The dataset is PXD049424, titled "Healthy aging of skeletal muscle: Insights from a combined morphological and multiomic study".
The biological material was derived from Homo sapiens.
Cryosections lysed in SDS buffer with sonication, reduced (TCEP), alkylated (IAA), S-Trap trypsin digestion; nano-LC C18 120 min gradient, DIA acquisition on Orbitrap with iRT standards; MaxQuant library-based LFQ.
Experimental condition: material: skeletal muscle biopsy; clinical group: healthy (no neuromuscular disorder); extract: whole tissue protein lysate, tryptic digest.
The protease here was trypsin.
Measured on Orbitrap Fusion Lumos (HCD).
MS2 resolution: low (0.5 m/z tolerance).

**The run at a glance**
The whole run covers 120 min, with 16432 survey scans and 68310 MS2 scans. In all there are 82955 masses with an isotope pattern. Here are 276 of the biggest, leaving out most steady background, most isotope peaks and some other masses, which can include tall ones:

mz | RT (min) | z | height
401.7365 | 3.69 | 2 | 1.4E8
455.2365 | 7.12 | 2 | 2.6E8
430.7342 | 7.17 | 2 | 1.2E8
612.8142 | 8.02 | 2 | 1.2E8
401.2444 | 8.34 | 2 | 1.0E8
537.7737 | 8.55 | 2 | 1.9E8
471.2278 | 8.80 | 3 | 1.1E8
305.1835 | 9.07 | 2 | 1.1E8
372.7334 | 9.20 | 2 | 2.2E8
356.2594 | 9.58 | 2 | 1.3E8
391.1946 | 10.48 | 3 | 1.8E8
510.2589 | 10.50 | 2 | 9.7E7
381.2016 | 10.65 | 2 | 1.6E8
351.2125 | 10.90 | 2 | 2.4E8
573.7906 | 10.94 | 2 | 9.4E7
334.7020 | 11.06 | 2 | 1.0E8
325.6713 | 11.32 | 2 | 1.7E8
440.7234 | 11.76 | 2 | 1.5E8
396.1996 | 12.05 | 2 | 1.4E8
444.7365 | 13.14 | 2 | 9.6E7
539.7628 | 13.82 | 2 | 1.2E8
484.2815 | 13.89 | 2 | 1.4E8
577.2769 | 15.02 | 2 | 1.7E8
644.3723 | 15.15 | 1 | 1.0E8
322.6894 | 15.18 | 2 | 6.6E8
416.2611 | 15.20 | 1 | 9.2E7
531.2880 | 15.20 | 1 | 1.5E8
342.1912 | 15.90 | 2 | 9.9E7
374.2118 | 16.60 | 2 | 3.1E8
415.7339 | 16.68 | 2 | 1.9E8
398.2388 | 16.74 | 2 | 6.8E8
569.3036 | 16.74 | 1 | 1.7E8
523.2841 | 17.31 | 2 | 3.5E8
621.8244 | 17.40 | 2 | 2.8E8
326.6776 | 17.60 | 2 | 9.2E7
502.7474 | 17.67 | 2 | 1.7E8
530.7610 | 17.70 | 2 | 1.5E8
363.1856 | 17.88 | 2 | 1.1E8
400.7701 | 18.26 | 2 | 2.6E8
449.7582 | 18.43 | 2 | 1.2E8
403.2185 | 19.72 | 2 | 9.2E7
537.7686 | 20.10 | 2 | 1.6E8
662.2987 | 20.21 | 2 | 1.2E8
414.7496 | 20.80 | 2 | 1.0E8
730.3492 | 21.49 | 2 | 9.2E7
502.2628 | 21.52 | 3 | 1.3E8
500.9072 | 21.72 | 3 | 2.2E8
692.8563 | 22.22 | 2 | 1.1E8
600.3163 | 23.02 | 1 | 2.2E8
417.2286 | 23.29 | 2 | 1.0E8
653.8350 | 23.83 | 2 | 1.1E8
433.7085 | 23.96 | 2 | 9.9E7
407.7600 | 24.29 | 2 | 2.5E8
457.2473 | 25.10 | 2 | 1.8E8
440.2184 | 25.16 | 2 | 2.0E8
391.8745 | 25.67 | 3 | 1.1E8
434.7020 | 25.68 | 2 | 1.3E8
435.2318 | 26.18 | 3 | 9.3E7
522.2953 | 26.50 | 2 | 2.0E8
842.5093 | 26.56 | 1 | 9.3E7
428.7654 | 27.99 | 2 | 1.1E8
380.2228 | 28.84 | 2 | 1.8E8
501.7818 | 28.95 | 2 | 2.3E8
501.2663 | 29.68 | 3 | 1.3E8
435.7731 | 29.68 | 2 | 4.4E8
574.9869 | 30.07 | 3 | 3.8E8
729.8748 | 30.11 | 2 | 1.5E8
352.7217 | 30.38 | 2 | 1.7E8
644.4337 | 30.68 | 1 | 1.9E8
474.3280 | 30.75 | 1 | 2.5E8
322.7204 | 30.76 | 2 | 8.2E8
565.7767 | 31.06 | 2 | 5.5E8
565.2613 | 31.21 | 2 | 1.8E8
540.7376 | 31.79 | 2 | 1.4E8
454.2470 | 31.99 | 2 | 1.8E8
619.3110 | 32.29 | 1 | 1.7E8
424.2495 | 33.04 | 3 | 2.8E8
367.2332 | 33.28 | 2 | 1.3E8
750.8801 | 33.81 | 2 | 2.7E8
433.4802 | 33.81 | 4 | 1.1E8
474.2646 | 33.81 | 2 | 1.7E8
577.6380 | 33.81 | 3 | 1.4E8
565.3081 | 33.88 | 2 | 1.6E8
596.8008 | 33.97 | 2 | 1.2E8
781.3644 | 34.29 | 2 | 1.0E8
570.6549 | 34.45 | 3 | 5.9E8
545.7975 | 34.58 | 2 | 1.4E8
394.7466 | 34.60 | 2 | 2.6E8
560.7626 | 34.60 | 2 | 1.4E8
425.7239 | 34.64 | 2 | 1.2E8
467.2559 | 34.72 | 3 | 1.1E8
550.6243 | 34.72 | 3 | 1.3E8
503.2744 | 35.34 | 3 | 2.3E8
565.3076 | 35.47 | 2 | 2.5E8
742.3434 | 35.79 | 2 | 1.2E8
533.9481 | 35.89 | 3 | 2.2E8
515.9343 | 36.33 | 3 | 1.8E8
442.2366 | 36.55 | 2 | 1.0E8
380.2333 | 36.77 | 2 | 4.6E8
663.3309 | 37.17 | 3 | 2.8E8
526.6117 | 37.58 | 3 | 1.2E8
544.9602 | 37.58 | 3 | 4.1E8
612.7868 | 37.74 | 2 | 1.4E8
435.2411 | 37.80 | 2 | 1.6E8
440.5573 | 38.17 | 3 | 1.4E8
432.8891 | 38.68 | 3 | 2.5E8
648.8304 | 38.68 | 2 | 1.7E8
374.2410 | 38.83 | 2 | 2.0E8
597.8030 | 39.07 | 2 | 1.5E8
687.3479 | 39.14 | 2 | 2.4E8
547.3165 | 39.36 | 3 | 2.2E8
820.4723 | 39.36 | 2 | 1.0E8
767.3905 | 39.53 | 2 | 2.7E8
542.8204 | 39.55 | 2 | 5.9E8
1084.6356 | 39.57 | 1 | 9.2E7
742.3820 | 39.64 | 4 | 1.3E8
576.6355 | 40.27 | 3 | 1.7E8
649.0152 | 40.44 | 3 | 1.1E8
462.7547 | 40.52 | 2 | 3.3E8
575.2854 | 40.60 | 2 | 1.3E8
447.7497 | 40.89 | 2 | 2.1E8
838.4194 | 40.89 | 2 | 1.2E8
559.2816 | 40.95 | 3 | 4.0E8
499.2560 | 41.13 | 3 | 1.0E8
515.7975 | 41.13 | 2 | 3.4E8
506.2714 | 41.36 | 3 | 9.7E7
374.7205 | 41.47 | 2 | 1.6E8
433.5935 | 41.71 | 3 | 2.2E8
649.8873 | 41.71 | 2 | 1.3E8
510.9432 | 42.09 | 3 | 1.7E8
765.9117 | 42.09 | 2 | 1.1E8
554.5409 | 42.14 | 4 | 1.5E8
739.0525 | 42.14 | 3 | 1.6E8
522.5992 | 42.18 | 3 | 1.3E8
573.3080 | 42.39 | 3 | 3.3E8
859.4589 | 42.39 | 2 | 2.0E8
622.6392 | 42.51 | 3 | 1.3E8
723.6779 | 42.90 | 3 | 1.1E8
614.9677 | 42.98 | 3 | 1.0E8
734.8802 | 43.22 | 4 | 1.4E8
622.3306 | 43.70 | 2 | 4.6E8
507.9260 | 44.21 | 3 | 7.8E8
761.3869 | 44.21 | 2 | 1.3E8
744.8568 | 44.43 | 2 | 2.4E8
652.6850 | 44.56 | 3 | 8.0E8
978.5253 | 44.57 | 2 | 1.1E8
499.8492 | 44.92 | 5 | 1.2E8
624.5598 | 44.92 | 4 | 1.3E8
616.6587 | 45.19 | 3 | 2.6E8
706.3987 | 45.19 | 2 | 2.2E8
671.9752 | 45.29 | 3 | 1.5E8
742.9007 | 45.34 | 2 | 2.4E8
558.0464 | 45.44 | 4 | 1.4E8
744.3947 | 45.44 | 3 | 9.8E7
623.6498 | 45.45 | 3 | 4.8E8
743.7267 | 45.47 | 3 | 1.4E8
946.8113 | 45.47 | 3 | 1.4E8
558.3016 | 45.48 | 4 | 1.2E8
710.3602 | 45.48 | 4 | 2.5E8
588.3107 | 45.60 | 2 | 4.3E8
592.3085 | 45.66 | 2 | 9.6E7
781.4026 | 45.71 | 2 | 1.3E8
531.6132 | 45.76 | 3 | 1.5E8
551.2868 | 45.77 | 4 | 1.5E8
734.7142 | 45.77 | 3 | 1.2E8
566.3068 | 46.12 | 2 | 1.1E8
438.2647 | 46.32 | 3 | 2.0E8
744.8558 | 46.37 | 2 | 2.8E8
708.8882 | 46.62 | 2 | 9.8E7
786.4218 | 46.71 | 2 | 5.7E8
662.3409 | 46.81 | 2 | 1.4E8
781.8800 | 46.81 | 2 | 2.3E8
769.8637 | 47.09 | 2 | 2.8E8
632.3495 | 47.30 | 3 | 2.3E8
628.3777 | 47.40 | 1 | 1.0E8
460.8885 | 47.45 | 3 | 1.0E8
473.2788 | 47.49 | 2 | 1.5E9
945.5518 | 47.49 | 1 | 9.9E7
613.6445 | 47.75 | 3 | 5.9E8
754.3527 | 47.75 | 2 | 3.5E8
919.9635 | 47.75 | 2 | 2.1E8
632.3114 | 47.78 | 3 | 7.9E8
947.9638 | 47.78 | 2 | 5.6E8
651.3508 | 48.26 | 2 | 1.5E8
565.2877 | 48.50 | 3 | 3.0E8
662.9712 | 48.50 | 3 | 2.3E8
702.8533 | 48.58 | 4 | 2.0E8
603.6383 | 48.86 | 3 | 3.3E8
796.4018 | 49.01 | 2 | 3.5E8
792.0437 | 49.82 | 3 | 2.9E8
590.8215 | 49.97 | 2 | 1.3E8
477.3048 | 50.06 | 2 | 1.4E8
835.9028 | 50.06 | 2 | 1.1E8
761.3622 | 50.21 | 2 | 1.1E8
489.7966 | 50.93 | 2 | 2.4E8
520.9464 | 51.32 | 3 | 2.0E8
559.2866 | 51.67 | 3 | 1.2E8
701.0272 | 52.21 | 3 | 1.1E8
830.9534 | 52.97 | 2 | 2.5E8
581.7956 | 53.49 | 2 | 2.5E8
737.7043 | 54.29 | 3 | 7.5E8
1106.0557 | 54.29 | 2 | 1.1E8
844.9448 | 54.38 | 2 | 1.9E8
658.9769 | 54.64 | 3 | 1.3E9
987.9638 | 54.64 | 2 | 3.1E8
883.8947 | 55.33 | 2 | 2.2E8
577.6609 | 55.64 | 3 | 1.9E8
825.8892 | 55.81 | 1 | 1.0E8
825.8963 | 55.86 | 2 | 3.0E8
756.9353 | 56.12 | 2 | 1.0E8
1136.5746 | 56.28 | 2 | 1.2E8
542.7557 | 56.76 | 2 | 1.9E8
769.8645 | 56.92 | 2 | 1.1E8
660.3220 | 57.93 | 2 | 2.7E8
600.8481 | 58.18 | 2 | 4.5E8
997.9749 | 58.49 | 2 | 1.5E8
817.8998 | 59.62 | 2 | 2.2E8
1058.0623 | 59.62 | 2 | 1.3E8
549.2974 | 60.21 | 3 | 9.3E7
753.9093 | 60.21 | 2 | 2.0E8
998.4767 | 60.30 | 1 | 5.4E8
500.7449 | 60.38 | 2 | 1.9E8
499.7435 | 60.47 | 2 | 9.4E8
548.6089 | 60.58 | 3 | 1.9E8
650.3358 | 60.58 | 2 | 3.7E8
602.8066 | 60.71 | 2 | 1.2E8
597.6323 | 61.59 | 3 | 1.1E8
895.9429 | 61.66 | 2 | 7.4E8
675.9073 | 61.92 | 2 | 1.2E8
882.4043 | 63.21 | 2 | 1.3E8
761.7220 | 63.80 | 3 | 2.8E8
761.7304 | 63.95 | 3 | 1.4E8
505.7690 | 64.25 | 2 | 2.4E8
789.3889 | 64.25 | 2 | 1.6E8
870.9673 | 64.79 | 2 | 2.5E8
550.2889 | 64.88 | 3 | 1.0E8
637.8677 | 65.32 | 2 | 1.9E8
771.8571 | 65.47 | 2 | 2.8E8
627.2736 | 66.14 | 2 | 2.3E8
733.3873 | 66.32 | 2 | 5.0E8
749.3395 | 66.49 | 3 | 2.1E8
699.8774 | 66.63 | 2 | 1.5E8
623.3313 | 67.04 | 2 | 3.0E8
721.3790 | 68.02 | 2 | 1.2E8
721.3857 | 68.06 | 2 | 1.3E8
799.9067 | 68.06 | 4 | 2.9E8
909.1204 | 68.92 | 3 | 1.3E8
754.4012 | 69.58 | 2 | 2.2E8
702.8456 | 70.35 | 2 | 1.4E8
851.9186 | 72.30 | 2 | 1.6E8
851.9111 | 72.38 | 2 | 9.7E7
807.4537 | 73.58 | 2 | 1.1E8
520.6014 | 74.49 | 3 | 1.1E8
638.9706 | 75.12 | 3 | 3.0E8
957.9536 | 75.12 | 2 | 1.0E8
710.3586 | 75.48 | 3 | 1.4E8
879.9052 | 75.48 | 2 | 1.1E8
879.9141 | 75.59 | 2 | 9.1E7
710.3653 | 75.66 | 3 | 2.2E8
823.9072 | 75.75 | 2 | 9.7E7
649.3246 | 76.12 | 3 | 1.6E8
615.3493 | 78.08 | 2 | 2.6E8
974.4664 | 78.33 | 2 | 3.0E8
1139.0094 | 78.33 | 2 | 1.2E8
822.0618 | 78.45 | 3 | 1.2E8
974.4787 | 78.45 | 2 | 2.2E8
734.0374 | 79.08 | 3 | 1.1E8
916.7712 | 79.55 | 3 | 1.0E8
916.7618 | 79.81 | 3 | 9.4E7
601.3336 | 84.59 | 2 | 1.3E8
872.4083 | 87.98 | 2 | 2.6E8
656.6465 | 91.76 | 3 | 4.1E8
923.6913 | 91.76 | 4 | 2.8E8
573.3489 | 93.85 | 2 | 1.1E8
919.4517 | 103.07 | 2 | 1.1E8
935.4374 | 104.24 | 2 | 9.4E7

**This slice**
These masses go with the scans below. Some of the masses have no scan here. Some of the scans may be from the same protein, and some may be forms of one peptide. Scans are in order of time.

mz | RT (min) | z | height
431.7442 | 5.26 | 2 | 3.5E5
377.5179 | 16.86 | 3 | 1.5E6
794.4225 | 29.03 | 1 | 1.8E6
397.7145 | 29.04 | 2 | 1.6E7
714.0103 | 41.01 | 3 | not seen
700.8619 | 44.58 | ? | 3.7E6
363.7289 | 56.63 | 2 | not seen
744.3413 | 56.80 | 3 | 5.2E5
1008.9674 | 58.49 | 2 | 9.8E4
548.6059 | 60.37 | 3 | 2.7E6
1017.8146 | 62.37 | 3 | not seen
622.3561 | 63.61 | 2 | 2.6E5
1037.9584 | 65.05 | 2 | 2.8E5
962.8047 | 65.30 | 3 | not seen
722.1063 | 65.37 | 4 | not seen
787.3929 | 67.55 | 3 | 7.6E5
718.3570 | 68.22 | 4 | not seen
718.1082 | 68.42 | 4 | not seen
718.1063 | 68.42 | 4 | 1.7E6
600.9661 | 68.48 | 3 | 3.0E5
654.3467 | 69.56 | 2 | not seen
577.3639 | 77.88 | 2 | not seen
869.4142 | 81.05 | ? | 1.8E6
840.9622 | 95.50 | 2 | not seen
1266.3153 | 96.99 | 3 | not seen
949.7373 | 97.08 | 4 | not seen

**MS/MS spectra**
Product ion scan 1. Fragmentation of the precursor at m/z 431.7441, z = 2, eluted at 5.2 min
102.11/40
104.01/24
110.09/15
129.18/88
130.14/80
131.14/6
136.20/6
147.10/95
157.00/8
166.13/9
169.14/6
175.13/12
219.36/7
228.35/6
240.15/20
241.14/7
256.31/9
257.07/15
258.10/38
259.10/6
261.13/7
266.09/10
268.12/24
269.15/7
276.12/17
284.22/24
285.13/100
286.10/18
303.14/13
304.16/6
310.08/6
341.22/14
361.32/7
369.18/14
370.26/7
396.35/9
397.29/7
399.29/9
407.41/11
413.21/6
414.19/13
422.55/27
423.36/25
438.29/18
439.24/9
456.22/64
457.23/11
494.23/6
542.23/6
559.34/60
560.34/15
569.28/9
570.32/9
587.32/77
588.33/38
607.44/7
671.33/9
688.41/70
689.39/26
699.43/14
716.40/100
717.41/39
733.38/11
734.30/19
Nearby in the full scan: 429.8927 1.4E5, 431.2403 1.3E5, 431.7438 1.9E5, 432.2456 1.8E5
Matched peaks:
m/z 104.01: imm(M)
m/z 129.18: a_1 or y_1-H2O
m/z 147.10: y_1
m/z 256.31: b_2
m/z 276.12: y_2
m/z 341.22: a_3
m/z 369.18: b_3
m/z 438.29: b_4-H2O
m/z 456.22: b_4
m/z 457.23: b_4 13C
m/z 494.23: y_4
m/z 569.28: b_5-H2O
m/z 570.32: b_5-NH3
m/z 587.32: b_5
m/z 588.33: b_5 13C
m/z 607.44: y_5
m/z 699.43: b_6-NH3
m/z 716.40: b_6
m/z 717.41: b_6 13C
Rank 1: RVISMEK [near certain]

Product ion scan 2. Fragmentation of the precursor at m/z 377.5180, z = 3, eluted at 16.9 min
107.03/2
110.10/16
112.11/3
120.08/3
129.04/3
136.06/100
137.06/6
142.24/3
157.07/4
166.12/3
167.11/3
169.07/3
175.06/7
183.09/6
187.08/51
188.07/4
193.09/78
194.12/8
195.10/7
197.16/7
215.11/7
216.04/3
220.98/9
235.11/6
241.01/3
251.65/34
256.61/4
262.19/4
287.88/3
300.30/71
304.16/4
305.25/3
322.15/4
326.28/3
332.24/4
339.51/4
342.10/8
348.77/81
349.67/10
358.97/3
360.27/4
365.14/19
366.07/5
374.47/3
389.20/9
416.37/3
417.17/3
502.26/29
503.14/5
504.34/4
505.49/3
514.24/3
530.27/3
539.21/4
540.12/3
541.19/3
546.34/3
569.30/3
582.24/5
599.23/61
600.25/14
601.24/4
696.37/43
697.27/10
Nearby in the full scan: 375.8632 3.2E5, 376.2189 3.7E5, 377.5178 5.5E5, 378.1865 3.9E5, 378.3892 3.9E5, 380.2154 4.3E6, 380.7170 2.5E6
Matched peaks:
m/z 110.10: imm(H)
m/z 136.06: imm(Y)
m/z 175.06: y_1
m/z 193.09: a_2
m/z 220.98: b_2
m/z 251.65: y_4^2
m/z 262.19: y_2
m/z 300.30: y_5^2
m/z 322.15: b_3
m/z 348.77: y_6^2
m/z 365.14: y_3
m/z 366.07: y_3 13C
m/z 502.26: y_4
m/z 503.14: y_4 13C
m/z 599.23: y_5
m/z 600.25: y_5 13C
m/z 696.37: y_6
m/z 697.27: y_6 13C
Rank 1: GYTLPPHCSR [very likely]

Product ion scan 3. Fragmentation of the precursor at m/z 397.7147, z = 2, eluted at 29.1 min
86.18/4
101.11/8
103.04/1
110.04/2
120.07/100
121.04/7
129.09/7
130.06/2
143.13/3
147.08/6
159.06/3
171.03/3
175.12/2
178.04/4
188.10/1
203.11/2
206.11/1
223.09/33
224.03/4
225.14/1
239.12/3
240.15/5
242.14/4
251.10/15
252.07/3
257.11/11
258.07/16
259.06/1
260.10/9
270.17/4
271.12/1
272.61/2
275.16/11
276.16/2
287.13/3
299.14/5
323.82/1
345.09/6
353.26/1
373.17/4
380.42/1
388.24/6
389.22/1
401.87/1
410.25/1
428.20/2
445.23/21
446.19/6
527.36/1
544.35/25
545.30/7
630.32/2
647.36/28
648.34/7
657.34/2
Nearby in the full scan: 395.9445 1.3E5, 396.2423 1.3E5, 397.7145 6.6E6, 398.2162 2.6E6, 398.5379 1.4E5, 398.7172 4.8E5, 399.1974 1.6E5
Matched peaks:
m/z 86.18: imm(L/I)
m/z 129.09: y_1-H2O
m/z 147.08: y_1
m/z 223.09: a_2
m/z 251.10: b_2
m/z 257.11: y_2-H2O
m/z 258.07: y_2-NH3
m/z 275.16: y_2
m/z 388.24: y_3
m/z 428.20: y_4-NH3
m/z 445.23: y_4
m/z 446.19: y_4 13C
m/z 544.35: y_5
m/z 545.30: y_5 13C
m/z 647.36: y_6
m/z 648.34: b_6
Rank 1: FCVGLQK [very likely]

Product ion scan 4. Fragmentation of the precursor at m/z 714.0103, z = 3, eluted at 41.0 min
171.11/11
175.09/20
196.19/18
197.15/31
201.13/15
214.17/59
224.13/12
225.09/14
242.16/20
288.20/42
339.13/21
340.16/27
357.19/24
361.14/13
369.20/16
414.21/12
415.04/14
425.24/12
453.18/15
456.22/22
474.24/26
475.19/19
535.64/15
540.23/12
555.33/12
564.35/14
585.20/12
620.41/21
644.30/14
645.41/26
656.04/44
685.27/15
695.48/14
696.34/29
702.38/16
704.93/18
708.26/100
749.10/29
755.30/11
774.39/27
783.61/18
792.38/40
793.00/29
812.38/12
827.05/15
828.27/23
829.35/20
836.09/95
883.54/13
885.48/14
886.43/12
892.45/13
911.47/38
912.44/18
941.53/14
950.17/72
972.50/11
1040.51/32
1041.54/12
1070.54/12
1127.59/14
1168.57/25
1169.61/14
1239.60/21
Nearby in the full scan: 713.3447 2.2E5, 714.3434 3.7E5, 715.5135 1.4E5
Matched peaks:
m/z 175.09: y_1
m/z 214.17: a_2
m/z 224.13: b_2-H2O
m/z 225.09: b_2-NH3
m/z 242.16: b_2
m/z 288.20: y_2
m/z 339.13: b_3-H2O
m/z 340.16: b_3-NH3
m/z 357.19: b_3
m/z 414.21: y_10^3
m/z 456.22: y_7^2
m/z 540.23: b_5-NH3
m/z 620.41: y_10^2
m/z 644.30: b_6
m/z 645.41: y_5
m/z 656.04: y_11^2
m/z 708.26: precursor-H2O^3
m/z 749.10: y_13^2
m/z 774.39: y_6
m/z 792.38: y_14^2
m/z 812.38: b_8-H2O
m/z 827.05: y_15-H2O^2
m/z 836.09: y_15^2
m/z 892.45: y_16^2
m/z 911.47: y_7
m/z 912.44: y_7 13C
m/z 950.17: y_17^2
m/z 972.50: b_10
m/z 1040.51: y_8
m/z 1041.54: y_8 13C
m/z 1168.57: y_9
m/z 1169.61: y_9 13C
m/z 1239.60: y_10
Rank 1: QIDLSSADAAQEHEEVELR [near certain]

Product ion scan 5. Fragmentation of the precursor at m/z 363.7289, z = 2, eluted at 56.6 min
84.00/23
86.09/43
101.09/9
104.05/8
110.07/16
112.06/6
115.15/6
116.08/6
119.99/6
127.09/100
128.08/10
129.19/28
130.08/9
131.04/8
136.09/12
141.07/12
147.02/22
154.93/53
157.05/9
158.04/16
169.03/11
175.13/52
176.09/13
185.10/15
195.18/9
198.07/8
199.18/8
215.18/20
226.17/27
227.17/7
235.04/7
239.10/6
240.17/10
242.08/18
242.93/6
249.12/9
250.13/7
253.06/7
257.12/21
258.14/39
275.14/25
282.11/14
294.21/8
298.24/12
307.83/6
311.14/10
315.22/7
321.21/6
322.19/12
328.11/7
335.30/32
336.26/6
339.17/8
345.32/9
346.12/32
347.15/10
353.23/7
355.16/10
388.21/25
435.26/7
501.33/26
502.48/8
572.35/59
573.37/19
Matched peaks:
m/z 86.09: imm(L/I)
m/z 127.09: a_2
m/z 147.02: y_1
m/z 154.93: b_2
m/z 198.07: a_3
m/z 226.17: b_3
m/z 257.12: y_2-H2O
m/z 258.14: y_2-NH3
m/z 275.14: y_2
m/z 321.21: b_4-H2O
m/z 335.30: y_6^2
m/z 339.17: b_4
m/z 388.21: y_3
m/z 501.33: y_4
m/z 502.48: y_4 13C
m/z 572.35: y_5
m/z 573.37: y_5 13C
Rank 1: GPALLQK [near certain]

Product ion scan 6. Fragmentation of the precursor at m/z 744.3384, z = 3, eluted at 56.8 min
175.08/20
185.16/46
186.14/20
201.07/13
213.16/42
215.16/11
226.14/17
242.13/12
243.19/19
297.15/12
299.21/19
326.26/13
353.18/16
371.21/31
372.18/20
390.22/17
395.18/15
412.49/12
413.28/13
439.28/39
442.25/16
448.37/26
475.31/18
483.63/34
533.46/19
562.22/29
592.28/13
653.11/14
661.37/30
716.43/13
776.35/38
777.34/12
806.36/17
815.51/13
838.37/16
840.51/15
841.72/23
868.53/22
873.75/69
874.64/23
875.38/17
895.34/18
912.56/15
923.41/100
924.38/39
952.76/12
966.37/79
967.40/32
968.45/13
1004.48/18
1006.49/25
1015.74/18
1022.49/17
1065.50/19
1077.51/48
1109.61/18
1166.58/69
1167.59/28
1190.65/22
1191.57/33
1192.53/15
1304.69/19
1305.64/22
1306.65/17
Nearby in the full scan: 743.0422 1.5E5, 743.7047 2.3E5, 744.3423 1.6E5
Matched peaks:
m/z 175.08: y_1
m/z 215.16: b_5^2
m/z 297.15: b_3-H2O
m/z 448.37: b_9^2
m/z 475.31: y_4
m/z 483.63: b_10^2
m/z 533.46: b_11^2
m/z 562.22: y_5
m/z 661.37: y_6
m/z 776.35: y_7
m/z 777.34: y_7 13C
m/z 806.36: b_8-H2O
m/z 895.34: b_9
m/z 923.41: y_8
m/z 924.38: y_8 13C
m/z 966.37: b_10
m/z 967.40: b_10 13C
m/z 1004.48: y_9-H2O
m/z 1022.49: y_9
m/z 1065.50: b_11
m/z 1109.61: y_10
m/z 1166.58: y_11
m/z 1167.59: y_11 13C
Rank 1: RGTGGVDT[Phospho]AAVGSVFDVSNADR [likely]; or RGT[Phospho]GGVDTAAVGSVFDVSNADR [long shot]
Localization is not certain.

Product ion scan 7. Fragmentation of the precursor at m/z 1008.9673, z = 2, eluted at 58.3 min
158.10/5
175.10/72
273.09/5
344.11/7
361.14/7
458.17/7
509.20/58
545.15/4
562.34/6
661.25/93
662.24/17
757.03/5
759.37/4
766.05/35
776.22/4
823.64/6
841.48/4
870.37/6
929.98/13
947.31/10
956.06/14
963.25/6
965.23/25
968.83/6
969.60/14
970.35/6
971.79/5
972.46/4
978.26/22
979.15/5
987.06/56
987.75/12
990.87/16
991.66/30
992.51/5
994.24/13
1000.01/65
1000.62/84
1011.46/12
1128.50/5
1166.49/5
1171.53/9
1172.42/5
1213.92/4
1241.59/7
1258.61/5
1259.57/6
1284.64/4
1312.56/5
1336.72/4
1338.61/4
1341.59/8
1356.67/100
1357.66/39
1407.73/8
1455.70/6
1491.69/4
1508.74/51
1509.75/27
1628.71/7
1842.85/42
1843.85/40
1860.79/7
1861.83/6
Matched peaks:
m/z 158.10: y_1-NH3
m/z 175.10: y_1
m/z 361.14: y_3
m/z 458.17: y_4-NH3
m/z 509.20: b_6
m/z 545.15: y_5-NH3
m/z 562.34: y_5
m/z 661.25: y_6
m/z 662.24: y_6 13C
m/z 759.37: y_7-NH3
m/z 776.22: y_7
m/z 929.98: y_19^2
m/z 1000.01: precursor-H2O^2
m/z 1166.49: y_11
m/z 1241.59: b_14
m/z 1336.72: y_13
m/z 1338.61: b_15-H2O
m/z 1356.67: b_15
m/z 1357.66: b_15 13C
m/z 1407.73: y_14
m/z 1455.70: b_16
m/z 1491.69: y_15-NH3
m/z 1508.74: y_15
m/z 1509.75: y_15 13C
m/z 1842.85: b_20
m/z 1843.85: b_20 13C
Rank 1: GTGGVDTAAVGSVFDVSNADR with a sodium ion in place of a proton (+21.982 Da) (unlocalised) [very likely]

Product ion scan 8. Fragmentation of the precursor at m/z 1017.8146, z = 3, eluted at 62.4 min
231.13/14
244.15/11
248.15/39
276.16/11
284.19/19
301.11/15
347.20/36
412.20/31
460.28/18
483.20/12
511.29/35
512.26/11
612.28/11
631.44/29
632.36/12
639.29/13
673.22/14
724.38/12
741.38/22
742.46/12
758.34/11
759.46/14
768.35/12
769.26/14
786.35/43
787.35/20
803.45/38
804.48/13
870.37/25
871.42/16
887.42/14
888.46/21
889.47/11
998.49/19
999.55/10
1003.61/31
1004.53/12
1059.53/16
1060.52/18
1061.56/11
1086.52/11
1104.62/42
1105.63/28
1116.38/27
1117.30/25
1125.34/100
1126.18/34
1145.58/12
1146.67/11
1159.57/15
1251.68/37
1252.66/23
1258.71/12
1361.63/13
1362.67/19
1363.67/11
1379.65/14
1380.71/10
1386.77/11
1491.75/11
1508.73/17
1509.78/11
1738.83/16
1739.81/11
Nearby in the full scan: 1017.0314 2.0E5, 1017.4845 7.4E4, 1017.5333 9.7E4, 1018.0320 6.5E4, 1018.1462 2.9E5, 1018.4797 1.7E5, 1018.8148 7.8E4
Matched peaks:
m/z 231.13: y_2-NH3 or y_4^2
m/z 248.15: y_2
m/z 284.19: b_3-NH3
m/z 301.11: b_3
m/z 347.20: y_3
m/z 460.28: y_4
m/z 631.44: y_6
m/z 632.36: y_6 13C
m/z 673.22: b_6-NH3
m/z 741.38: y_7-H2O
m/z 742.46: y_7-H2O 13C
m/z 759.46: y_7
m/z 786.35: b_7-NH3
m/z 787.35: b_7-NH3 13C
m/z 803.45: b_7
m/z 804.48: b_7 13C
m/z 870.37: y_15^2 or y_8-H2O
m/z 888.46: y_8
m/z 889.47: y_8 13C
m/z 1003.61: y_9
m/z 1004.53: y_9 13C
m/z 1086.52: b_10
m/z 1104.62: y_10
m/z 1105.63: y_10 13C
m/z 1125.34: y_20^2
m/z 1251.68: y_11
m/z 1252.66: y_11 13C
m/z 1361.63: y_12-H2O
m/z 1362.67: y_12-NH3
m/z 1363.67: y_12-NH3 13C
m/z 1379.65: y_12
m/z 1380.71: y_12 13C
m/z 1491.75: y_13-NH3
m/z 1508.73: y_13
m/z 1509.78: y_13 13C
m/z 1738.83: y_15
m/z 1739.81: y_15 13C
Rank 1: GNEFQNIPGEQVTEEQFTDEQGNIVTK [near certain]

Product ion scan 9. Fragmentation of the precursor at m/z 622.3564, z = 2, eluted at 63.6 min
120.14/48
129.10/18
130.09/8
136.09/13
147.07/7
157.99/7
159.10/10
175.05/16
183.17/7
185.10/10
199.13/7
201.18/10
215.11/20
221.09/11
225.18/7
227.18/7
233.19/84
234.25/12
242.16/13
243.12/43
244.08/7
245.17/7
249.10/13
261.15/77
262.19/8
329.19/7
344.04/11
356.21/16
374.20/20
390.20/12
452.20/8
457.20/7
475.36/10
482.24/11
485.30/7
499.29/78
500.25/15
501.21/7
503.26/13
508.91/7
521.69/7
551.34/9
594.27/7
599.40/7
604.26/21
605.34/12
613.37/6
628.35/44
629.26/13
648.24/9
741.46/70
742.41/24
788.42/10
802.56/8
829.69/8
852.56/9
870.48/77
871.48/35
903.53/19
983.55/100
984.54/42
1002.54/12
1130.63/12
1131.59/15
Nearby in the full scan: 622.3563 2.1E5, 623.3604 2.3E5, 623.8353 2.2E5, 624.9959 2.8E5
Matched peaks:
m/z 120.14: imm(F)
m/z 157.99: y_1-NH3
m/z 175.05: y_1
m/z 233.19: a_2
m/z 243.12: b_2-H2O
m/z 261.15: b_2
m/z 356.21: b_3-H2O
m/z 374.20: b_3
m/z 475.36: a_4
m/z 482.24: y_4-NH3
m/z 485.30: b_4-H2O
m/z 499.29: y_4
m/z 500.25: y_4 13C
m/z 503.26: b_4
m/z 613.37: precursor-H2O^2
m/z 628.35: y_5
m/z 629.26: y_5 13C
m/z 741.46: y_6
m/z 742.41: y_6 13C
m/z 870.48: y_7
m/z 871.48: y_7 13C
m/z 983.55: y_8
m/z 984.54: y_8 13C
m/z 1130.63: y_9
Rank 1: LFLELEPQVR [near certain]

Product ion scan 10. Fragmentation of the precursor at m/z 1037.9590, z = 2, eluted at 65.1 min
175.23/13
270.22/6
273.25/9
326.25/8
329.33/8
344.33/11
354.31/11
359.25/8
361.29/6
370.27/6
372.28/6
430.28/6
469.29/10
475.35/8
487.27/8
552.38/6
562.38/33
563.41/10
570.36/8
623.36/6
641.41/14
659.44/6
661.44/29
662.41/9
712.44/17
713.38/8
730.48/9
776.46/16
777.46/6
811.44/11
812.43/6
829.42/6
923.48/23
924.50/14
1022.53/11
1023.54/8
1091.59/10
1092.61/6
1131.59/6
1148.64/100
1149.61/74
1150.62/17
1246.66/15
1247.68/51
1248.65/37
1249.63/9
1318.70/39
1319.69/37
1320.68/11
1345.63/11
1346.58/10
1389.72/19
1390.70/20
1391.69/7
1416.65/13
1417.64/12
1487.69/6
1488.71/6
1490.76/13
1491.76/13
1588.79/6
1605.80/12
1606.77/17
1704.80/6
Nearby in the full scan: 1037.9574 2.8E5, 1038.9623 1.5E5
Relative to scan 7, the neutral mass is about 57.98 Da heavier. Shared peaks include scan 7's y_1, y_3, y_5, y_6 and y_7.
Matched peaks:
m/z 175.23: y_1
m/z 273.25: b_4
m/z 344.33: a_5
m/z 354.31: b_5-H2O
m/z 361.29: y_3
m/z 372.28: b_5
m/z 469.29: b_6-H2O
m/z 475.35: y_4
m/z 487.27: b_6
m/z 562.38: y_5
m/z 563.41: y_5 13C
m/z 570.36: b_7-H2O
m/z 641.41: b_8-H2O
m/z 659.44: b_8
m/z 661.44: y_6
m/z 662.41: y_6 13C
m/z 712.44: b_9-H2O
m/z 730.48: b_9
m/z 776.46: y_7
m/z 777.46: y_7 13C
m/z 811.44: b_10-H2O
m/z 812.43: b_10-H2O 13C
m/z 829.42: b_10
m/z 923.48: y_8
m/z 924.50: y_8 13C
m/z 1022.53: y_9
m/z 1023.54: y_9 13C
m/z 1091.59: y_10-H3PO4
m/z 1092.61: y_10-H3PO4 13C
m/z 1148.64: y_11-H3PO4
m/z 1149.61: y_11-H3PO4 13C
m/z 1246.66: y_11
m/z 1247.68: y_12-H3PO4
m/z 1248.65: y_12-H3PO4 13C
m/z 1318.70: y_13-H3PO4
m/z 1319.69: y_13-H3PO4 13C
m/z 1345.63: y_12
m/z 1346.58: y_12 13C
m/z 1389.72: y_14-H3PO4
m/z 1390.70: y_14-H3PO4 13C
m/z 1416.65: y_13
m/z 1417.64: y_13 13C
m/z 1487.69: y_14
m/z 1488.71: y_14 13C
m/z 1490.76: y_15-H3PO4
m/z 1491.76: y_15-H3PO4 13C
m/z 1588.79: y_15
m/z 1605.80: y_16-H3PO4
m/z 1704.80: y_17-H3PO4
Rank 1: GTGGVDTAAVGS[Phospho]VFDVSNADR [near certain]

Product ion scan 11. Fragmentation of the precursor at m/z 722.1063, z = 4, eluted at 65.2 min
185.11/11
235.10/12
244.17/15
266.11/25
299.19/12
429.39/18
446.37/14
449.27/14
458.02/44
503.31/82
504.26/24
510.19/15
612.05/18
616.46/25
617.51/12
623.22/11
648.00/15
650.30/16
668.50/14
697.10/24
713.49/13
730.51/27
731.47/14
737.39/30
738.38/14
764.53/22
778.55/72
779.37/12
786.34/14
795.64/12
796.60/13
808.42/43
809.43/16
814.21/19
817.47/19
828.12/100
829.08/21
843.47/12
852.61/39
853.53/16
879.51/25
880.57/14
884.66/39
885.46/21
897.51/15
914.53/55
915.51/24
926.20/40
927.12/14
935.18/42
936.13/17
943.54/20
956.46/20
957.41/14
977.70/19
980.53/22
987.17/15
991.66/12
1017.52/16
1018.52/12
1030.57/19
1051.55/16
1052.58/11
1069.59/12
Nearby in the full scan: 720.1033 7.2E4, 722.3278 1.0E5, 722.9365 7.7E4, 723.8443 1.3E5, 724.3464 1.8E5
Matched peaks:
m/z 266.11: b_3
m/z 446.37: y_4
m/z 458.02: y_9^2
m/z 503.31: y_5
m/z 504.26: y_5 13C
m/z 510.19: b_5
m/z 612.05: b_10^2
m/z 616.46: y_6 or y_12^2
m/z 668.50: b_11^2
m/z 697.10: b_12^2
m/z 730.51: y_7
m/z 731.47: y_7 13C
m/z 778.55: b_13^2
m/z 817.47: y_8
m/z 828.12: b_14^2
m/z 843.47: b_7
m/z 884.66: b_15^2
m/z 897.51: y_9-NH3
m/z 914.53: y_9
m/z 915.51: y_9 13C
m/z 926.20: b_16-H2O^2
m/z 935.18: b_16^2
m/z 1017.52: y_10
m/z 1018.52: y_10 13C
m/z 1069.59: b_19-H2O^2
Rank 1: AGHPFM[+15.9949]WNQHLGYVLTCPSNLGTGLR [very likely]

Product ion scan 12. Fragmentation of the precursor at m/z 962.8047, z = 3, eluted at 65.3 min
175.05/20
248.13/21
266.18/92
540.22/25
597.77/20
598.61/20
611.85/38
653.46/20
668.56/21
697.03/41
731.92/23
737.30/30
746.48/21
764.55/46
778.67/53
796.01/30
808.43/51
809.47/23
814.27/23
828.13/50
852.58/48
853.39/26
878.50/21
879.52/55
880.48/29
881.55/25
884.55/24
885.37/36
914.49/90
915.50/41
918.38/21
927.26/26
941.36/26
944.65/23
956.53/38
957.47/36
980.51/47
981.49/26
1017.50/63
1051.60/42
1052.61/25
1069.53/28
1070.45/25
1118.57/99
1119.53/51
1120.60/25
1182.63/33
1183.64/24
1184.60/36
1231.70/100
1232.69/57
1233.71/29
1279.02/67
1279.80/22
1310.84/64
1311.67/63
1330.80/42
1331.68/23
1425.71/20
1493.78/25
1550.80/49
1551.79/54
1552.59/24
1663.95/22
Matched peaks:
m/z 175.05: y_1
m/z 248.13: b_3-H2O
m/z 266.18: b_3
m/z 611.85: b_10^2
m/z 668.56: b_11^2
m/z 697.03: b_12^2
m/z 778.67: b_13^2
m/z 814.27: b_22^3
m/z 828.13: b_14^2
m/z 884.55: b_15^2
m/z 914.49: y_9
m/z 915.50: y_9 13C
m/z 956.53: precursor-H2O^3
m/z 1017.50: y_10
m/z 1069.53: b_19-H2O^2
m/z 1118.57: y_11
m/z 1119.53: y_11 13C
m/z 1231.70: y_12
m/z 1232.69: y_12 13C
m/z 1310.84: y_23^2
m/z 1330.80: y_13
m/z 1331.68: y_13 13C
m/z 1493.78: y_14
m/z 1550.80: y_15
m/z 1551.79: y_15 13C
m/z 1663.95: y_16
Rank 1: AGHPFM[+15.9949]WNQHLGYVLTCPSNLGTGLR as its M+1 isotope [likely]; or AGHP[+15.9949]FMWNQHLGYVLTCPSNLGTGLR as its M+1 isotope [long shot]
Localization is not certain.

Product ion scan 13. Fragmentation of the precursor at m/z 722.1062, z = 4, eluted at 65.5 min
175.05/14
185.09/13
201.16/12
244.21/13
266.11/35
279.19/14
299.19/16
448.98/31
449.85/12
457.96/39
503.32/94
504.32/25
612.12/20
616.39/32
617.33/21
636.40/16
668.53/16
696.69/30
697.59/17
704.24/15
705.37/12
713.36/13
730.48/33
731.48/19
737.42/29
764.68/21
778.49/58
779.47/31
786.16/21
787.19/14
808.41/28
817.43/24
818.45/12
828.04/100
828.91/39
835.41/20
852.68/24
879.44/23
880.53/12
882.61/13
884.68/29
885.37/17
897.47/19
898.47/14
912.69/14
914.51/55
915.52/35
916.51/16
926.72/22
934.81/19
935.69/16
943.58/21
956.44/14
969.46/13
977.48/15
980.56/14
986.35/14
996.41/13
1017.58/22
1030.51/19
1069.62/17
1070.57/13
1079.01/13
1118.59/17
The same precursor as scan 11 and at about the same time. Shared peaks include that scan's b_14^2, b_15^2, y_5, y_7, y_8, y_9, y_9^2 and y_10.
Matched peaks:
m/z 175.05: y_1
m/z 266.11: b_3
m/z 457.96: y_9^2
m/z 503.32: y_5
m/z 504.32: y_5 13C
m/z 616.39: y_6
m/z 668.53: b_11^2
m/z 713.36: y_7-NH3
m/z 730.48: y_7
m/z 731.48: y_7 13C
m/z 778.49: b_13^2
m/z 817.43: y_8
m/z 818.45: y_8 13C
m/z 828.04: b_14^2
m/z 884.68: b_15^2
m/z 897.47: y_9-NH3
m/z 898.47: y_9-NH3 13C
m/z 914.51: y_9
m/z 915.52: y_9 13C
m/z 977.48: b_17-H2O^2
m/z 1017.58: y_10
m/z 1069.62: b_19-H2O^2
m/z 1118.59: y_11
Rank 1: AGHPFM[+15.9949]WNQHLGYVLTCPSNLGTGLR [very likely]

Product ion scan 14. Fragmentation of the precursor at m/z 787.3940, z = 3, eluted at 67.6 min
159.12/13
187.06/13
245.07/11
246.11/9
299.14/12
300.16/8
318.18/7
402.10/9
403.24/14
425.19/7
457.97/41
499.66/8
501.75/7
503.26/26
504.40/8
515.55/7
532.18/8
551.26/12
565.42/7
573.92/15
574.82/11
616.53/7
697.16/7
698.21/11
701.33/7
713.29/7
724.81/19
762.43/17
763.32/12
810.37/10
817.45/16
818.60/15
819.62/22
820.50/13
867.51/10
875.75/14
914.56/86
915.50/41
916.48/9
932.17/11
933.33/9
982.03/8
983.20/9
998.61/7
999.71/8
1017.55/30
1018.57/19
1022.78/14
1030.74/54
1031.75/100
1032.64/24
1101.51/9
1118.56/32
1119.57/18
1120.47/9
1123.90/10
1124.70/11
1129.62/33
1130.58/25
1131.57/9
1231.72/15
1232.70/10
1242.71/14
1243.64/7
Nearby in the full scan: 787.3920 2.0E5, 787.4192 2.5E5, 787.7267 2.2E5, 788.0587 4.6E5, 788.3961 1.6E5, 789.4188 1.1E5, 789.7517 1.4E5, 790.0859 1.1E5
Compared with scan 13, the neutral mass is about 525.24 Da lighter. The peaks in common include scan 13's y_5, y_8, y_9, y_9^2, y_10 and y_11. Shifted by that mass, divided by the ion's charge: scan 13's b_14^2 to 565.42 (b_9^2 here).
Matched peaks:
m/z 159.12: imm(W)
m/z 318.18: b_2
m/z 457.97: y_9^2
m/z 503.26: y_5
m/z 504.40: y_5 13C
m/z 565.42: b_9^2
m/z 810.37: b_6
m/z 817.45: y_8
m/z 867.51: b_7
m/z 914.56: y_9
m/z 915.50: y_9 13C
m/z 999.71: b_18-H2O^2
m/z 1017.55: y_10
m/z 1018.57: y_10 13C
m/z 1118.56: y_11
m/z 1119.57: y_11 13C
m/z 1129.62: b_9
m/z 1130.58: b_9 13C
m/z 1231.72: y_12
m/z 1232.70: y_12 13C
m/z 1242.71: b_10
m/z 1243.64: b_10 13C
Rank 1: MWNQHLGYVLTCPSNLGTGLR [very likely]

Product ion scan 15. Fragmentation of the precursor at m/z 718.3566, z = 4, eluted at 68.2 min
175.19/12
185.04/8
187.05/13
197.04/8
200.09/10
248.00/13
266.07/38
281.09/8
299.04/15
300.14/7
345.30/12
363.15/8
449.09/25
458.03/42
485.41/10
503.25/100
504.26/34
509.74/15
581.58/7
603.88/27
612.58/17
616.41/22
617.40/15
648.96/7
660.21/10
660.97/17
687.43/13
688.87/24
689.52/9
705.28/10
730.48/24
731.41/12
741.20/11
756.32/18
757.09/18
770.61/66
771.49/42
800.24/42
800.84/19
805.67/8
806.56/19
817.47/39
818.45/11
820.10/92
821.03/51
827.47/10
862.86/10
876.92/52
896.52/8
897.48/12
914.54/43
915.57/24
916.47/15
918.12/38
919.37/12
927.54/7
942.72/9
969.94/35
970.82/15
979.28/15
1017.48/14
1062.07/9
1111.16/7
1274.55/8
Matched peaks:
m/z 175.19: y_1
m/z 266.07: b_3
m/z 345.30: y_3
m/z 363.15: b_4
m/z 458.03: y_9^2
m/z 503.25: y_5
m/z 504.26: y_5 13C
m/z 603.88: b_10^2
m/z 616.41: y_6
m/z 688.87: b_12^2
m/z 730.48: y_7
m/z 731.41: y_7 13C
m/z 770.61: b_13^2
m/z 817.47: y_8
m/z 818.45: y_8 13C
m/z 820.10: b_14^2
m/z 827.47: b_7
m/z 876.92: b_15^2
m/z 896.52: y_9-H2O
m/z 897.48: y_9-NH3
m/z 914.54: y_9
m/z 915.57: y_9 13C
m/z 918.12: b_16-H2O^2
m/z 969.94: b_17-H2O^2 or b_17-NH3^2
m/z 1017.48: y_10
Rank 1: AGHPFMWNQHLGYVLTCPSNLGTGLR as its M+1 isotope [very likely]

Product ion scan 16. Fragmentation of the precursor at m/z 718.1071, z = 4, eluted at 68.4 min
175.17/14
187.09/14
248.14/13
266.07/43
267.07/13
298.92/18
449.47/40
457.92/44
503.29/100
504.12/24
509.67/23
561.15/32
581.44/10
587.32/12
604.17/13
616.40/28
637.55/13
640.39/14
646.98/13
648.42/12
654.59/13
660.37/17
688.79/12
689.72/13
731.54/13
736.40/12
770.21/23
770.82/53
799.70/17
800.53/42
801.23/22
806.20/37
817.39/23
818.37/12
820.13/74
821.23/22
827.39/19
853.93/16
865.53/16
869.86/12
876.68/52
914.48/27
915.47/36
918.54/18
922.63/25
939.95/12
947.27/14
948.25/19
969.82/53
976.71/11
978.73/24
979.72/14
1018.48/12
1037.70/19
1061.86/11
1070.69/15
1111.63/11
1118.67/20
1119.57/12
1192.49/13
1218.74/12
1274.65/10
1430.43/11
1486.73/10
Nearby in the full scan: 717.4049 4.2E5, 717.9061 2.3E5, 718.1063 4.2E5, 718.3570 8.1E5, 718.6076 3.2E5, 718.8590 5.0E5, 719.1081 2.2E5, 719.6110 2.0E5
Against scan 13, this peptide measures about 16.00 Da lighter. Recurring here: that scan's b_3, y_1, y_5, y_6, y_8, y_9 and y_9^2. Shifted by that mass, divided by the ion's charge: scan 13's b_11^2 to 660.37, b_13^2 to 770.82, b_14^2 to 820.13, b_15^2 to 876.68.
Matched peaks:
m/z 175.17: y_1
m/z 248.14: b_3-H2O
m/z 266.07: b_3
m/z 457.92: y_9^2
m/z 503.29: y_5
m/z 504.12: y_5 13C
m/z 616.40: y_6
m/z 660.37: b_11^2
m/z 688.79: b_12^2
m/z 770.82: b_13^2
m/z 817.39: y_8
m/z 818.37: y_8 13C
m/z 820.13: b_14^2
m/z 827.39: b_7
m/z 876.68: b_15^2
m/z 914.48: y_9
m/z 978.73: b_17^2
m/z 1070.69: b_19^2
m/z 1118.67: y_11 or b_20-H2O^2
Rank 1: AGHPFMWNQHLGYVLTCPSNLGTGLR [very likely]

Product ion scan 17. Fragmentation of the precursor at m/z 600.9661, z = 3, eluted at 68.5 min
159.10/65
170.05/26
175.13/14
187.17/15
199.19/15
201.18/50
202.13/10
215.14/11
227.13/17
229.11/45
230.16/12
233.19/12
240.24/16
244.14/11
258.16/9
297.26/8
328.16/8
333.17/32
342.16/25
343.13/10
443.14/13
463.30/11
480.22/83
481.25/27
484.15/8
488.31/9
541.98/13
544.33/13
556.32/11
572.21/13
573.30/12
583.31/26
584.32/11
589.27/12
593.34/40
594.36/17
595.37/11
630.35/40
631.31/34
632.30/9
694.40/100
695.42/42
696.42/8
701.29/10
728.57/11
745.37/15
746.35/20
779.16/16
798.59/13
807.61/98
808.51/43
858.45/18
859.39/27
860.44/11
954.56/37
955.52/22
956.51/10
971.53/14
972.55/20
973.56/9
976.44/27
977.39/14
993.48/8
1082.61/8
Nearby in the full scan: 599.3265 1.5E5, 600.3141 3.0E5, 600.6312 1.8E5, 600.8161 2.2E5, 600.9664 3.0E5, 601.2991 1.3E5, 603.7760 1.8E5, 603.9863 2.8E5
Matched peaks:
m/z 159.10: imm(W)
m/z 175.13: y_1
m/z 244.14: b_2
m/z 258.16: y_2-H2O
m/z 297.26: y_5^2
m/z 333.17: y_3
m/z 480.22: y_4
m/z 481.25: y_4 13C
m/z 488.31: b_8-H2O^2
m/z 541.98: y_9^2
m/z 589.27: b_5
m/z 593.34: y_5
m/z 594.36: y_5 13C
m/z 694.40: y_6
m/z 695.42: y_6 13C
m/z 728.57: y_12^2
m/z 779.16: y_13^2
m/z 807.61: y_14^2
m/z 954.56: y_8
m/z 955.52: y_8 13C
m/z 993.48: b_8
m/z 1082.61: y_9
Rank 1: WGTDEEKFITIFGTR as its M+1 isotope [likely]

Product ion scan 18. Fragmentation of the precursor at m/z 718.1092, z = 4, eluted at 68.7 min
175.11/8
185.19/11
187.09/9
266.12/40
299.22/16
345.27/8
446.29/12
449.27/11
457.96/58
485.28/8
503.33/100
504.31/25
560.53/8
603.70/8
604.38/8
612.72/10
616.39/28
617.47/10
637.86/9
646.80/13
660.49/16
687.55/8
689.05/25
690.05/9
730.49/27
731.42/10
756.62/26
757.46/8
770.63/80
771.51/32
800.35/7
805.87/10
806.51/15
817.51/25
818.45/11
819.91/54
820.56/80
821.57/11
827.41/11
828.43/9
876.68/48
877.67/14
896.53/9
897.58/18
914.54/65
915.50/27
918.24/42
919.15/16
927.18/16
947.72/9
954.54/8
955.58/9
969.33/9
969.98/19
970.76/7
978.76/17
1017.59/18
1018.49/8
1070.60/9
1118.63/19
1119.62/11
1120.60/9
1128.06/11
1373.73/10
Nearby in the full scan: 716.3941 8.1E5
The same precursor as scan 16 and at about the same time. Recurring here: scan 16's b_17^2, b_19^2, y_1, y_5, y_6, y_8, y_9 and y_9^2.
Matched peaks:
m/z 175.11: y_1
m/z 266.12: b_3
m/z 345.27: y_3
m/z 446.29: y_4
m/z 457.96: y_9^2
m/z 485.28: y_5-H2O
m/z 503.33: y_5
m/z 504.31: y_5 13C
m/z 616.39: y_6
m/z 617.47: y_6 13C
m/z 660.49: b_11^2
m/z 689.05: b_12^2
m/z 730.49: y_7
m/z 731.42: y_7 13C
m/z 770.63: b_13^2
m/z 800.35: y_8-NH3
m/z 817.51: y_8
m/z 818.45: y_8 13C
m/z 819.91: b_14^2
m/z 827.41: b_7
m/z 876.68: b_15^2
m/z 896.53: y_9-H2O
m/z 897.58: y_9-NH3
m/z 914.54: y_9
m/z 915.50: y_9 13C
m/z 918.24: b_16-H2O^2
m/z 927.18: b_16^2
m/z 978.76: b_17^2
m/z 1017.59: y_10
m/z 1018.49: y_10 13C
m/z 1070.60: b_19^2
m/z 1118.63: y_11
m/z 1119.62: y_11 13C
Rank 1: AGHPFMWNQHLGYVLTCPSNLGTGLR [very likely]

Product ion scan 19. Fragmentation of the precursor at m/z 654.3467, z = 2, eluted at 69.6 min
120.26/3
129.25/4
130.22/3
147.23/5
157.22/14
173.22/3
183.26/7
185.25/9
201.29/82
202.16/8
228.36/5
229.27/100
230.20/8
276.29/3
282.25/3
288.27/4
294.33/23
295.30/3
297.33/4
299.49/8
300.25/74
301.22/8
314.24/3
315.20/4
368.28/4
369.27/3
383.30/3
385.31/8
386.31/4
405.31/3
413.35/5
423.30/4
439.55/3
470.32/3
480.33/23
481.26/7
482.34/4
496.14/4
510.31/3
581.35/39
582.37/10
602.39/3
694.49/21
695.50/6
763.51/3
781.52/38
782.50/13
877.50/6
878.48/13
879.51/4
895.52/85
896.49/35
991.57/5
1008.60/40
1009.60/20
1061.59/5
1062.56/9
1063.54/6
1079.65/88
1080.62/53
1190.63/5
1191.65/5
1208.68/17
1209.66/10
Matched peaks:
m/z 120.26: imm(F)
m/z 129.25: y_1-H2O
m/z 147.23: y_1
m/z 201.29: a_2
m/z 229.27: b_2
m/z 276.29: y_2-H2O
m/z 282.25: b_3-H2O
m/z 294.33: y_2
m/z 300.25: b_3
m/z 385.31: a_4
m/z 405.31: y_3-H2O
m/z 413.35: b_4
m/z 423.30: y_3
m/z 480.33: y_4
m/z 481.26: y_4 13C
m/z 510.31: b_5-NH3
m/z 581.35: y_5
m/z 582.37: y_5 13C
m/z 694.49: y_6
m/z 695.50: y_6 13C
m/z 763.51: y_7-H2O
m/z 781.52: y_7
m/z 782.50: y_7 13C
m/z 877.50: y_8-H2O
m/z 878.48: y_8-NH3
m/z 879.51: y_8-NH3 13C
m/z 895.52: y_8
m/z 896.49: y_8 13C
m/z 991.57: y_9-NH3
m/z 1008.60: y_9
m/z 1009.60: y_9 13C
m/z 1061.59: y_10-H2O
m/z 1062.56: y_10-NH3
m/z 1063.54: y_10-NH3 13C
m/z 1079.65: y_10
m/z 1080.62: y_10 13C
m/z 1190.63: y_11-H2O
m/z 1208.68: y_11
m/z 1209.66: y_11 13C
Rank 1: VEALNSLTGEFK [near certain]

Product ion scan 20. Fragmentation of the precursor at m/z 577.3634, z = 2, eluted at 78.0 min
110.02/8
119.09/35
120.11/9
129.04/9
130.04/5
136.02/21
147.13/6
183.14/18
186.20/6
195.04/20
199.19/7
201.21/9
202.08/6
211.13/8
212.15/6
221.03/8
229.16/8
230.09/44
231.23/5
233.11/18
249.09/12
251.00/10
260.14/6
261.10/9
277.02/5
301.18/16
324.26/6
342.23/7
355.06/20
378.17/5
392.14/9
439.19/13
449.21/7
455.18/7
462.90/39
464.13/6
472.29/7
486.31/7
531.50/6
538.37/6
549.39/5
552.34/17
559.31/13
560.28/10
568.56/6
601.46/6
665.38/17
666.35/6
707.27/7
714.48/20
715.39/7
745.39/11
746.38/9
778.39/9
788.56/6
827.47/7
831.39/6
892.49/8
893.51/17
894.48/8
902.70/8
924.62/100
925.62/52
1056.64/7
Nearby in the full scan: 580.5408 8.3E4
Matched peaks:
m/z 129.04: y_1-H2O
m/z 147.13: y_1
m/z 230.09: b_2
m/z 260.14: y_2
m/z 301.18: y_5^2
m/z 462.90: y_8^2
m/z 486.31: y_4
m/z 601.46: y_5
m/z 714.48: y_6
m/z 715.39: y_6 13C
m/z 827.47: y_7
m/z 924.62: y_8
m/z 925.62: y_8 13C
Rank 1: TQPILDILLK [very likely]

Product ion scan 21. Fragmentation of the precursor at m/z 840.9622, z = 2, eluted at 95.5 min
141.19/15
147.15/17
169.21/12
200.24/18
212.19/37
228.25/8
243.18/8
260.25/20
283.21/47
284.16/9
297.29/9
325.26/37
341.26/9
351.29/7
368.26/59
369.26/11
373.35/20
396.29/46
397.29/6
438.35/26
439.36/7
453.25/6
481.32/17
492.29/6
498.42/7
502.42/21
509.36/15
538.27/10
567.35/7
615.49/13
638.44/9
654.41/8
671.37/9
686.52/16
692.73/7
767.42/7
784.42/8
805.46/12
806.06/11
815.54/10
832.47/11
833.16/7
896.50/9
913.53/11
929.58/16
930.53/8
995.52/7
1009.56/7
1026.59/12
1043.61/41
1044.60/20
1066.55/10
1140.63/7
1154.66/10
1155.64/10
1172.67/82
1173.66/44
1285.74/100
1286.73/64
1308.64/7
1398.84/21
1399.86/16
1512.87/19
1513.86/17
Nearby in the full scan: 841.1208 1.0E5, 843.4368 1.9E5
Matched peaks:
m/z 141.19: a_2
m/z 147.15: y_1
m/z 169.21: b_2
m/z 243.18: y_2-NH3
m/z 260.25: y_2
m/z 283.21: b_3
m/z 368.26: a_4
m/z 373.35: y_3
m/z 396.29: b_4
m/z 397.29: b_4 13C
m/z 481.32: a_5
m/z 492.29: b_5-NH3
m/z 502.42: y_4
m/z 509.36: b_5
m/z 615.49: y_5
m/z 638.44: b_6
m/z 686.52: y_6
m/z 805.46: y_14^2
m/z 815.54: y_7
m/z 929.58: y_8
m/z 930.53: y_8 13C
m/z 995.52: b_9
m/z 1026.59: y_9-NH3
m/z 1043.61: y_9
m/z 1044.60: y_9 13C
m/z 1066.55: b_10
m/z 1154.66: y_10-H2O
m/z 1155.64: y_10-NH3
m/z 1172.67: y_10
m/z 1173.66: y_10 13C
m/z 1285.74: y_11
m/z 1286.73: y_11 13C
m/z 1308.64: b_12
m/z 1398.84: y_12
m/z 1399.86: y_12 13C
m/z 1512.87: y_13
m/z 1513.86: y_13 13C
Rank 1: APNILENNEALELLK [near certain]

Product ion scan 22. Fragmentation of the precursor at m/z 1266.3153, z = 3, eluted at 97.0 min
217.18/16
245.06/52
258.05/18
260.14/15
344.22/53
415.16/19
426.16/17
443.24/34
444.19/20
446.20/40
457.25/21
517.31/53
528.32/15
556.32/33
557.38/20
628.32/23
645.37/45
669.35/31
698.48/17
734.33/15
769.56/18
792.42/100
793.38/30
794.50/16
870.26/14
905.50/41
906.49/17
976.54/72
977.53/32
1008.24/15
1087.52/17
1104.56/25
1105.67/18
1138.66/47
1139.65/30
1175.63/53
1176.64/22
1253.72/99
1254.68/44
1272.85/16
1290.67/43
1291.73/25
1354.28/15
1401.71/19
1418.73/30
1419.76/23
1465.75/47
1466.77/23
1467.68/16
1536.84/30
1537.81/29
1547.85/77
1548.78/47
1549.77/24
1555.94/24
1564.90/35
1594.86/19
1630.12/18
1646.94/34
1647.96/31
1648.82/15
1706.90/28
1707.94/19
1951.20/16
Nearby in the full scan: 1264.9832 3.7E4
Matched peaks:
m/z 217.18: a_2
m/z 245.06: b_2
m/z 260.14: y_2
m/z 344.22: b_3
m/z 443.24: b_4
m/z 446.20: y_4
m/z 517.31: y_5
m/z 528.32: a_5
m/z 556.32: b_5
m/z 628.32: y_6-NH3
m/z 645.37: y_6
m/z 669.35: b_6
m/z 792.42: y_7
m/z 793.38: y_7 13C
m/z 905.50: y_8
m/z 906.49: y_8 13C
m/z 976.54: y_9
m/z 977.53: y_9 13C
m/z 1087.52: y_10-NH3
m/z 1104.56: y_10
m/z 1105.67: y_10 13C
m/z 1138.66: b_10
m/z 1139.65: b_10 13C
m/z 1175.63: y_11
m/z 1176.64: y_11 13C
m/z 1253.72: b_11 or b_23^2
m/z 1290.67: y_12
m/z 1291.73: y_12 13C
m/z 1401.71: y_13-NH3 or b_26-H2O^2
m/z 1418.73: y_13
m/z 1419.76: y_13 13C
m/z 1465.75: b_13
m/z 1466.77: b_13 13C
m/z 1536.84: b_14
m/z 1537.81: b_14 13C
m/z 1547.85: y_14
m/z 1548.78: y_14 13C
m/z 1646.94: y_15
m/z 1647.96: y_15 13C
m/z 1706.90: b_16
m/z 1707.94: b_16 13C
Rank 1: MLVVLLQANRDPDAGIDEAQVEQDAQALFQAGELK as its M+1 isotope [likely]

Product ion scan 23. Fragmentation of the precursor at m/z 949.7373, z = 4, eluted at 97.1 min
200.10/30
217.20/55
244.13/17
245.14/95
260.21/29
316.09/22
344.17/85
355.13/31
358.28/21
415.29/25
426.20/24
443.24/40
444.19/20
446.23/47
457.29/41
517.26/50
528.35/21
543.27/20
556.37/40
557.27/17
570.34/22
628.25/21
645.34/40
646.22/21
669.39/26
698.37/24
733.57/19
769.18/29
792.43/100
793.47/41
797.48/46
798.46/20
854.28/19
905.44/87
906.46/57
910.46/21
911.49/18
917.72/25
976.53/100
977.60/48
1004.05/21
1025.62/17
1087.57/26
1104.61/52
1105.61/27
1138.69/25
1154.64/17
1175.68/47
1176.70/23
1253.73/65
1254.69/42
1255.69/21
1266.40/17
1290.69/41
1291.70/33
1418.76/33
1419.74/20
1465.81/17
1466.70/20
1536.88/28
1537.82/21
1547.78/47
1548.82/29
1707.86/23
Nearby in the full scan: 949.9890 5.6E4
Matched peaks:
m/z 217.20: a_2
m/z 245.14: b_2
m/z 260.21: y_2
m/z 344.17: b_3
m/z 415.29: a_4
m/z 443.24: b_4
m/z 446.23: y_4
m/z 517.26: y_5
m/z 528.35: a_5
m/z 556.37: b_5
m/z 557.27: b_5 13C
m/z 570.34: b_10^2
m/z 628.25: y_6-NH3
m/z 645.34: y_6
m/z 646.22: y_6 13C
m/z 669.39: b_6
m/z 733.57: b_13^2
m/z 769.18: b_14^2
m/z 792.43: y_7
m/z 793.47: y_7 13C
m/z 797.48: b_7
m/z 798.46: b_7 13C
m/z 854.28: b_16^2
m/z 905.44: y_8
m/z 906.46: y_8 13C
m/z 976.53: y_9
m/z 977.60: y_9 13C
m/z 1087.57: y_10-NH3
m/z 1104.61: y_10
m/z 1105.61: y_10 13C
m/z 1138.69: b_10
m/z 1175.68: y_11
m/z 1176.70: y_11 13C
m/z 1253.73: b_11 or b_23^2
m/z 1290.69: y_12
m/z 1291.70: y_12 13C
m/z 1418.76: y_13
m/z 1419.74: y_13 13C
m/z 1465.81: b_13
m/z 1466.70: b_13 13C
m/z 1536.88: b_14
m/z 1537.82: b_14 13C
m/z 1547.78: y_14
m/z 1548.82: y_14 13C
Rank 1: MLVVLLQANRDPDAGIDEAQVEQDAQALFQAGELK [near certain]

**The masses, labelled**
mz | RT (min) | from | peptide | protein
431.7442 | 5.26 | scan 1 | RVISMEK | CKM (or a close relative)
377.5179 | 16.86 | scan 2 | GYTLPPHCSR | CKM
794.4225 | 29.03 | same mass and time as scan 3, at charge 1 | FCVGLQK | CKM
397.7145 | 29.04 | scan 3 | FCVGLQK | CKM
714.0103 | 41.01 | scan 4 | QIDLSSADAAQEHEEVELR | ANK1 (or a close relative)
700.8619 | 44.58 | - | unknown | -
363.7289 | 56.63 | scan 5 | GPALLQK | ENO3
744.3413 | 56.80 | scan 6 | RGTGGVDT[Phospho]AAVGSVFDVSNADR (uncertain) | CKM, if the peptide is right
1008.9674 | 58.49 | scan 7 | GTGGVDTAAVGSVFDVSNADR plus a sodium ion in place of a proton (+21.982 Da), site not determined | CKM
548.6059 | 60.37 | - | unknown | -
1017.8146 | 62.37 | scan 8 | GNEFQNIPGEQVTEEQFTDEQGNIVTK | ANK1 (or a close relative)
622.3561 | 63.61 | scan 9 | LFLELEPQVR | GPS1
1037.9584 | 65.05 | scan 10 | GTGGVDTAAVGS[Phospho]VFDVSNADR | CKM
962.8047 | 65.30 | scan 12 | AGHPFM[+15.9949]WNQHLGYVLTCPSNLGTGLR as its M+1 isotope (site uncertain) | CKM
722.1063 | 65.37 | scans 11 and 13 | AGHPFM[+15.9949]WNQHLGYVLTCPSNLGTGLR | CKM
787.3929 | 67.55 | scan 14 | MWNQHLGYVLTCPSNLGTGLR | CKM
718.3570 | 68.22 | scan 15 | AGHPFMWNQHLGYVLTCPSNLGTGLR as its M+1 isotope | CKM
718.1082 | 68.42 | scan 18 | AGHPFMWNQHLGYVLTCPSNLGTGLR | CKM
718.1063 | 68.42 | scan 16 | AGHPFMWNQHLGYVLTCPSNLGTGLR | CKM
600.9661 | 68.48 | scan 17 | WGTDEEKFITIFGTR as its M+1 isotope (uncertain) | ANXA5, if the peptide is right
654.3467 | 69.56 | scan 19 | VEALNSLTGEFK | CKM
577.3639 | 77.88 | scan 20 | TQPILDILLK | CAB39
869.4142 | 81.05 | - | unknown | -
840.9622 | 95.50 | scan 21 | APNILENNEALELLK | ENO3
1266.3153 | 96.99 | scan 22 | MLVVLLQANRDPDAGIDEAQVEQDAQALFQAGELK as its M+1 isotope (uncertain) | ANXA5, if the peptide is right
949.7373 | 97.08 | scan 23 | MLVVLLQANRDPDAGIDEAQVEQDAQALFQAGELK | ANXA5

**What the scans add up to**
- Scans 1, 2, 3, 7, 10, 11, 12, 13, 14, 15, 16, 18 and 19: 7 peptides of Creatine kinase M-type (CKM, P06732). These scans cover residues 139-148, 159-170, 236-242, 253-259, 267-292 and 321-341 of its 381 residues. 1 of the peptides could also come from a close relative. Scan 6 may belong here too.
- Scans 4 and 8: 2 peptides of Isoform Mu17 of Ankyrin-1 (ANK1, P16157-17). These scans cover residues 74-100 and 109-127 of its 155 residues. Each could also come from a close relative.
- Scans 5 and 21: 2 peptides of Beta-enolase (ENO3, P13929). These scans cover residues 74-80 and 214-228 of its 434 residues.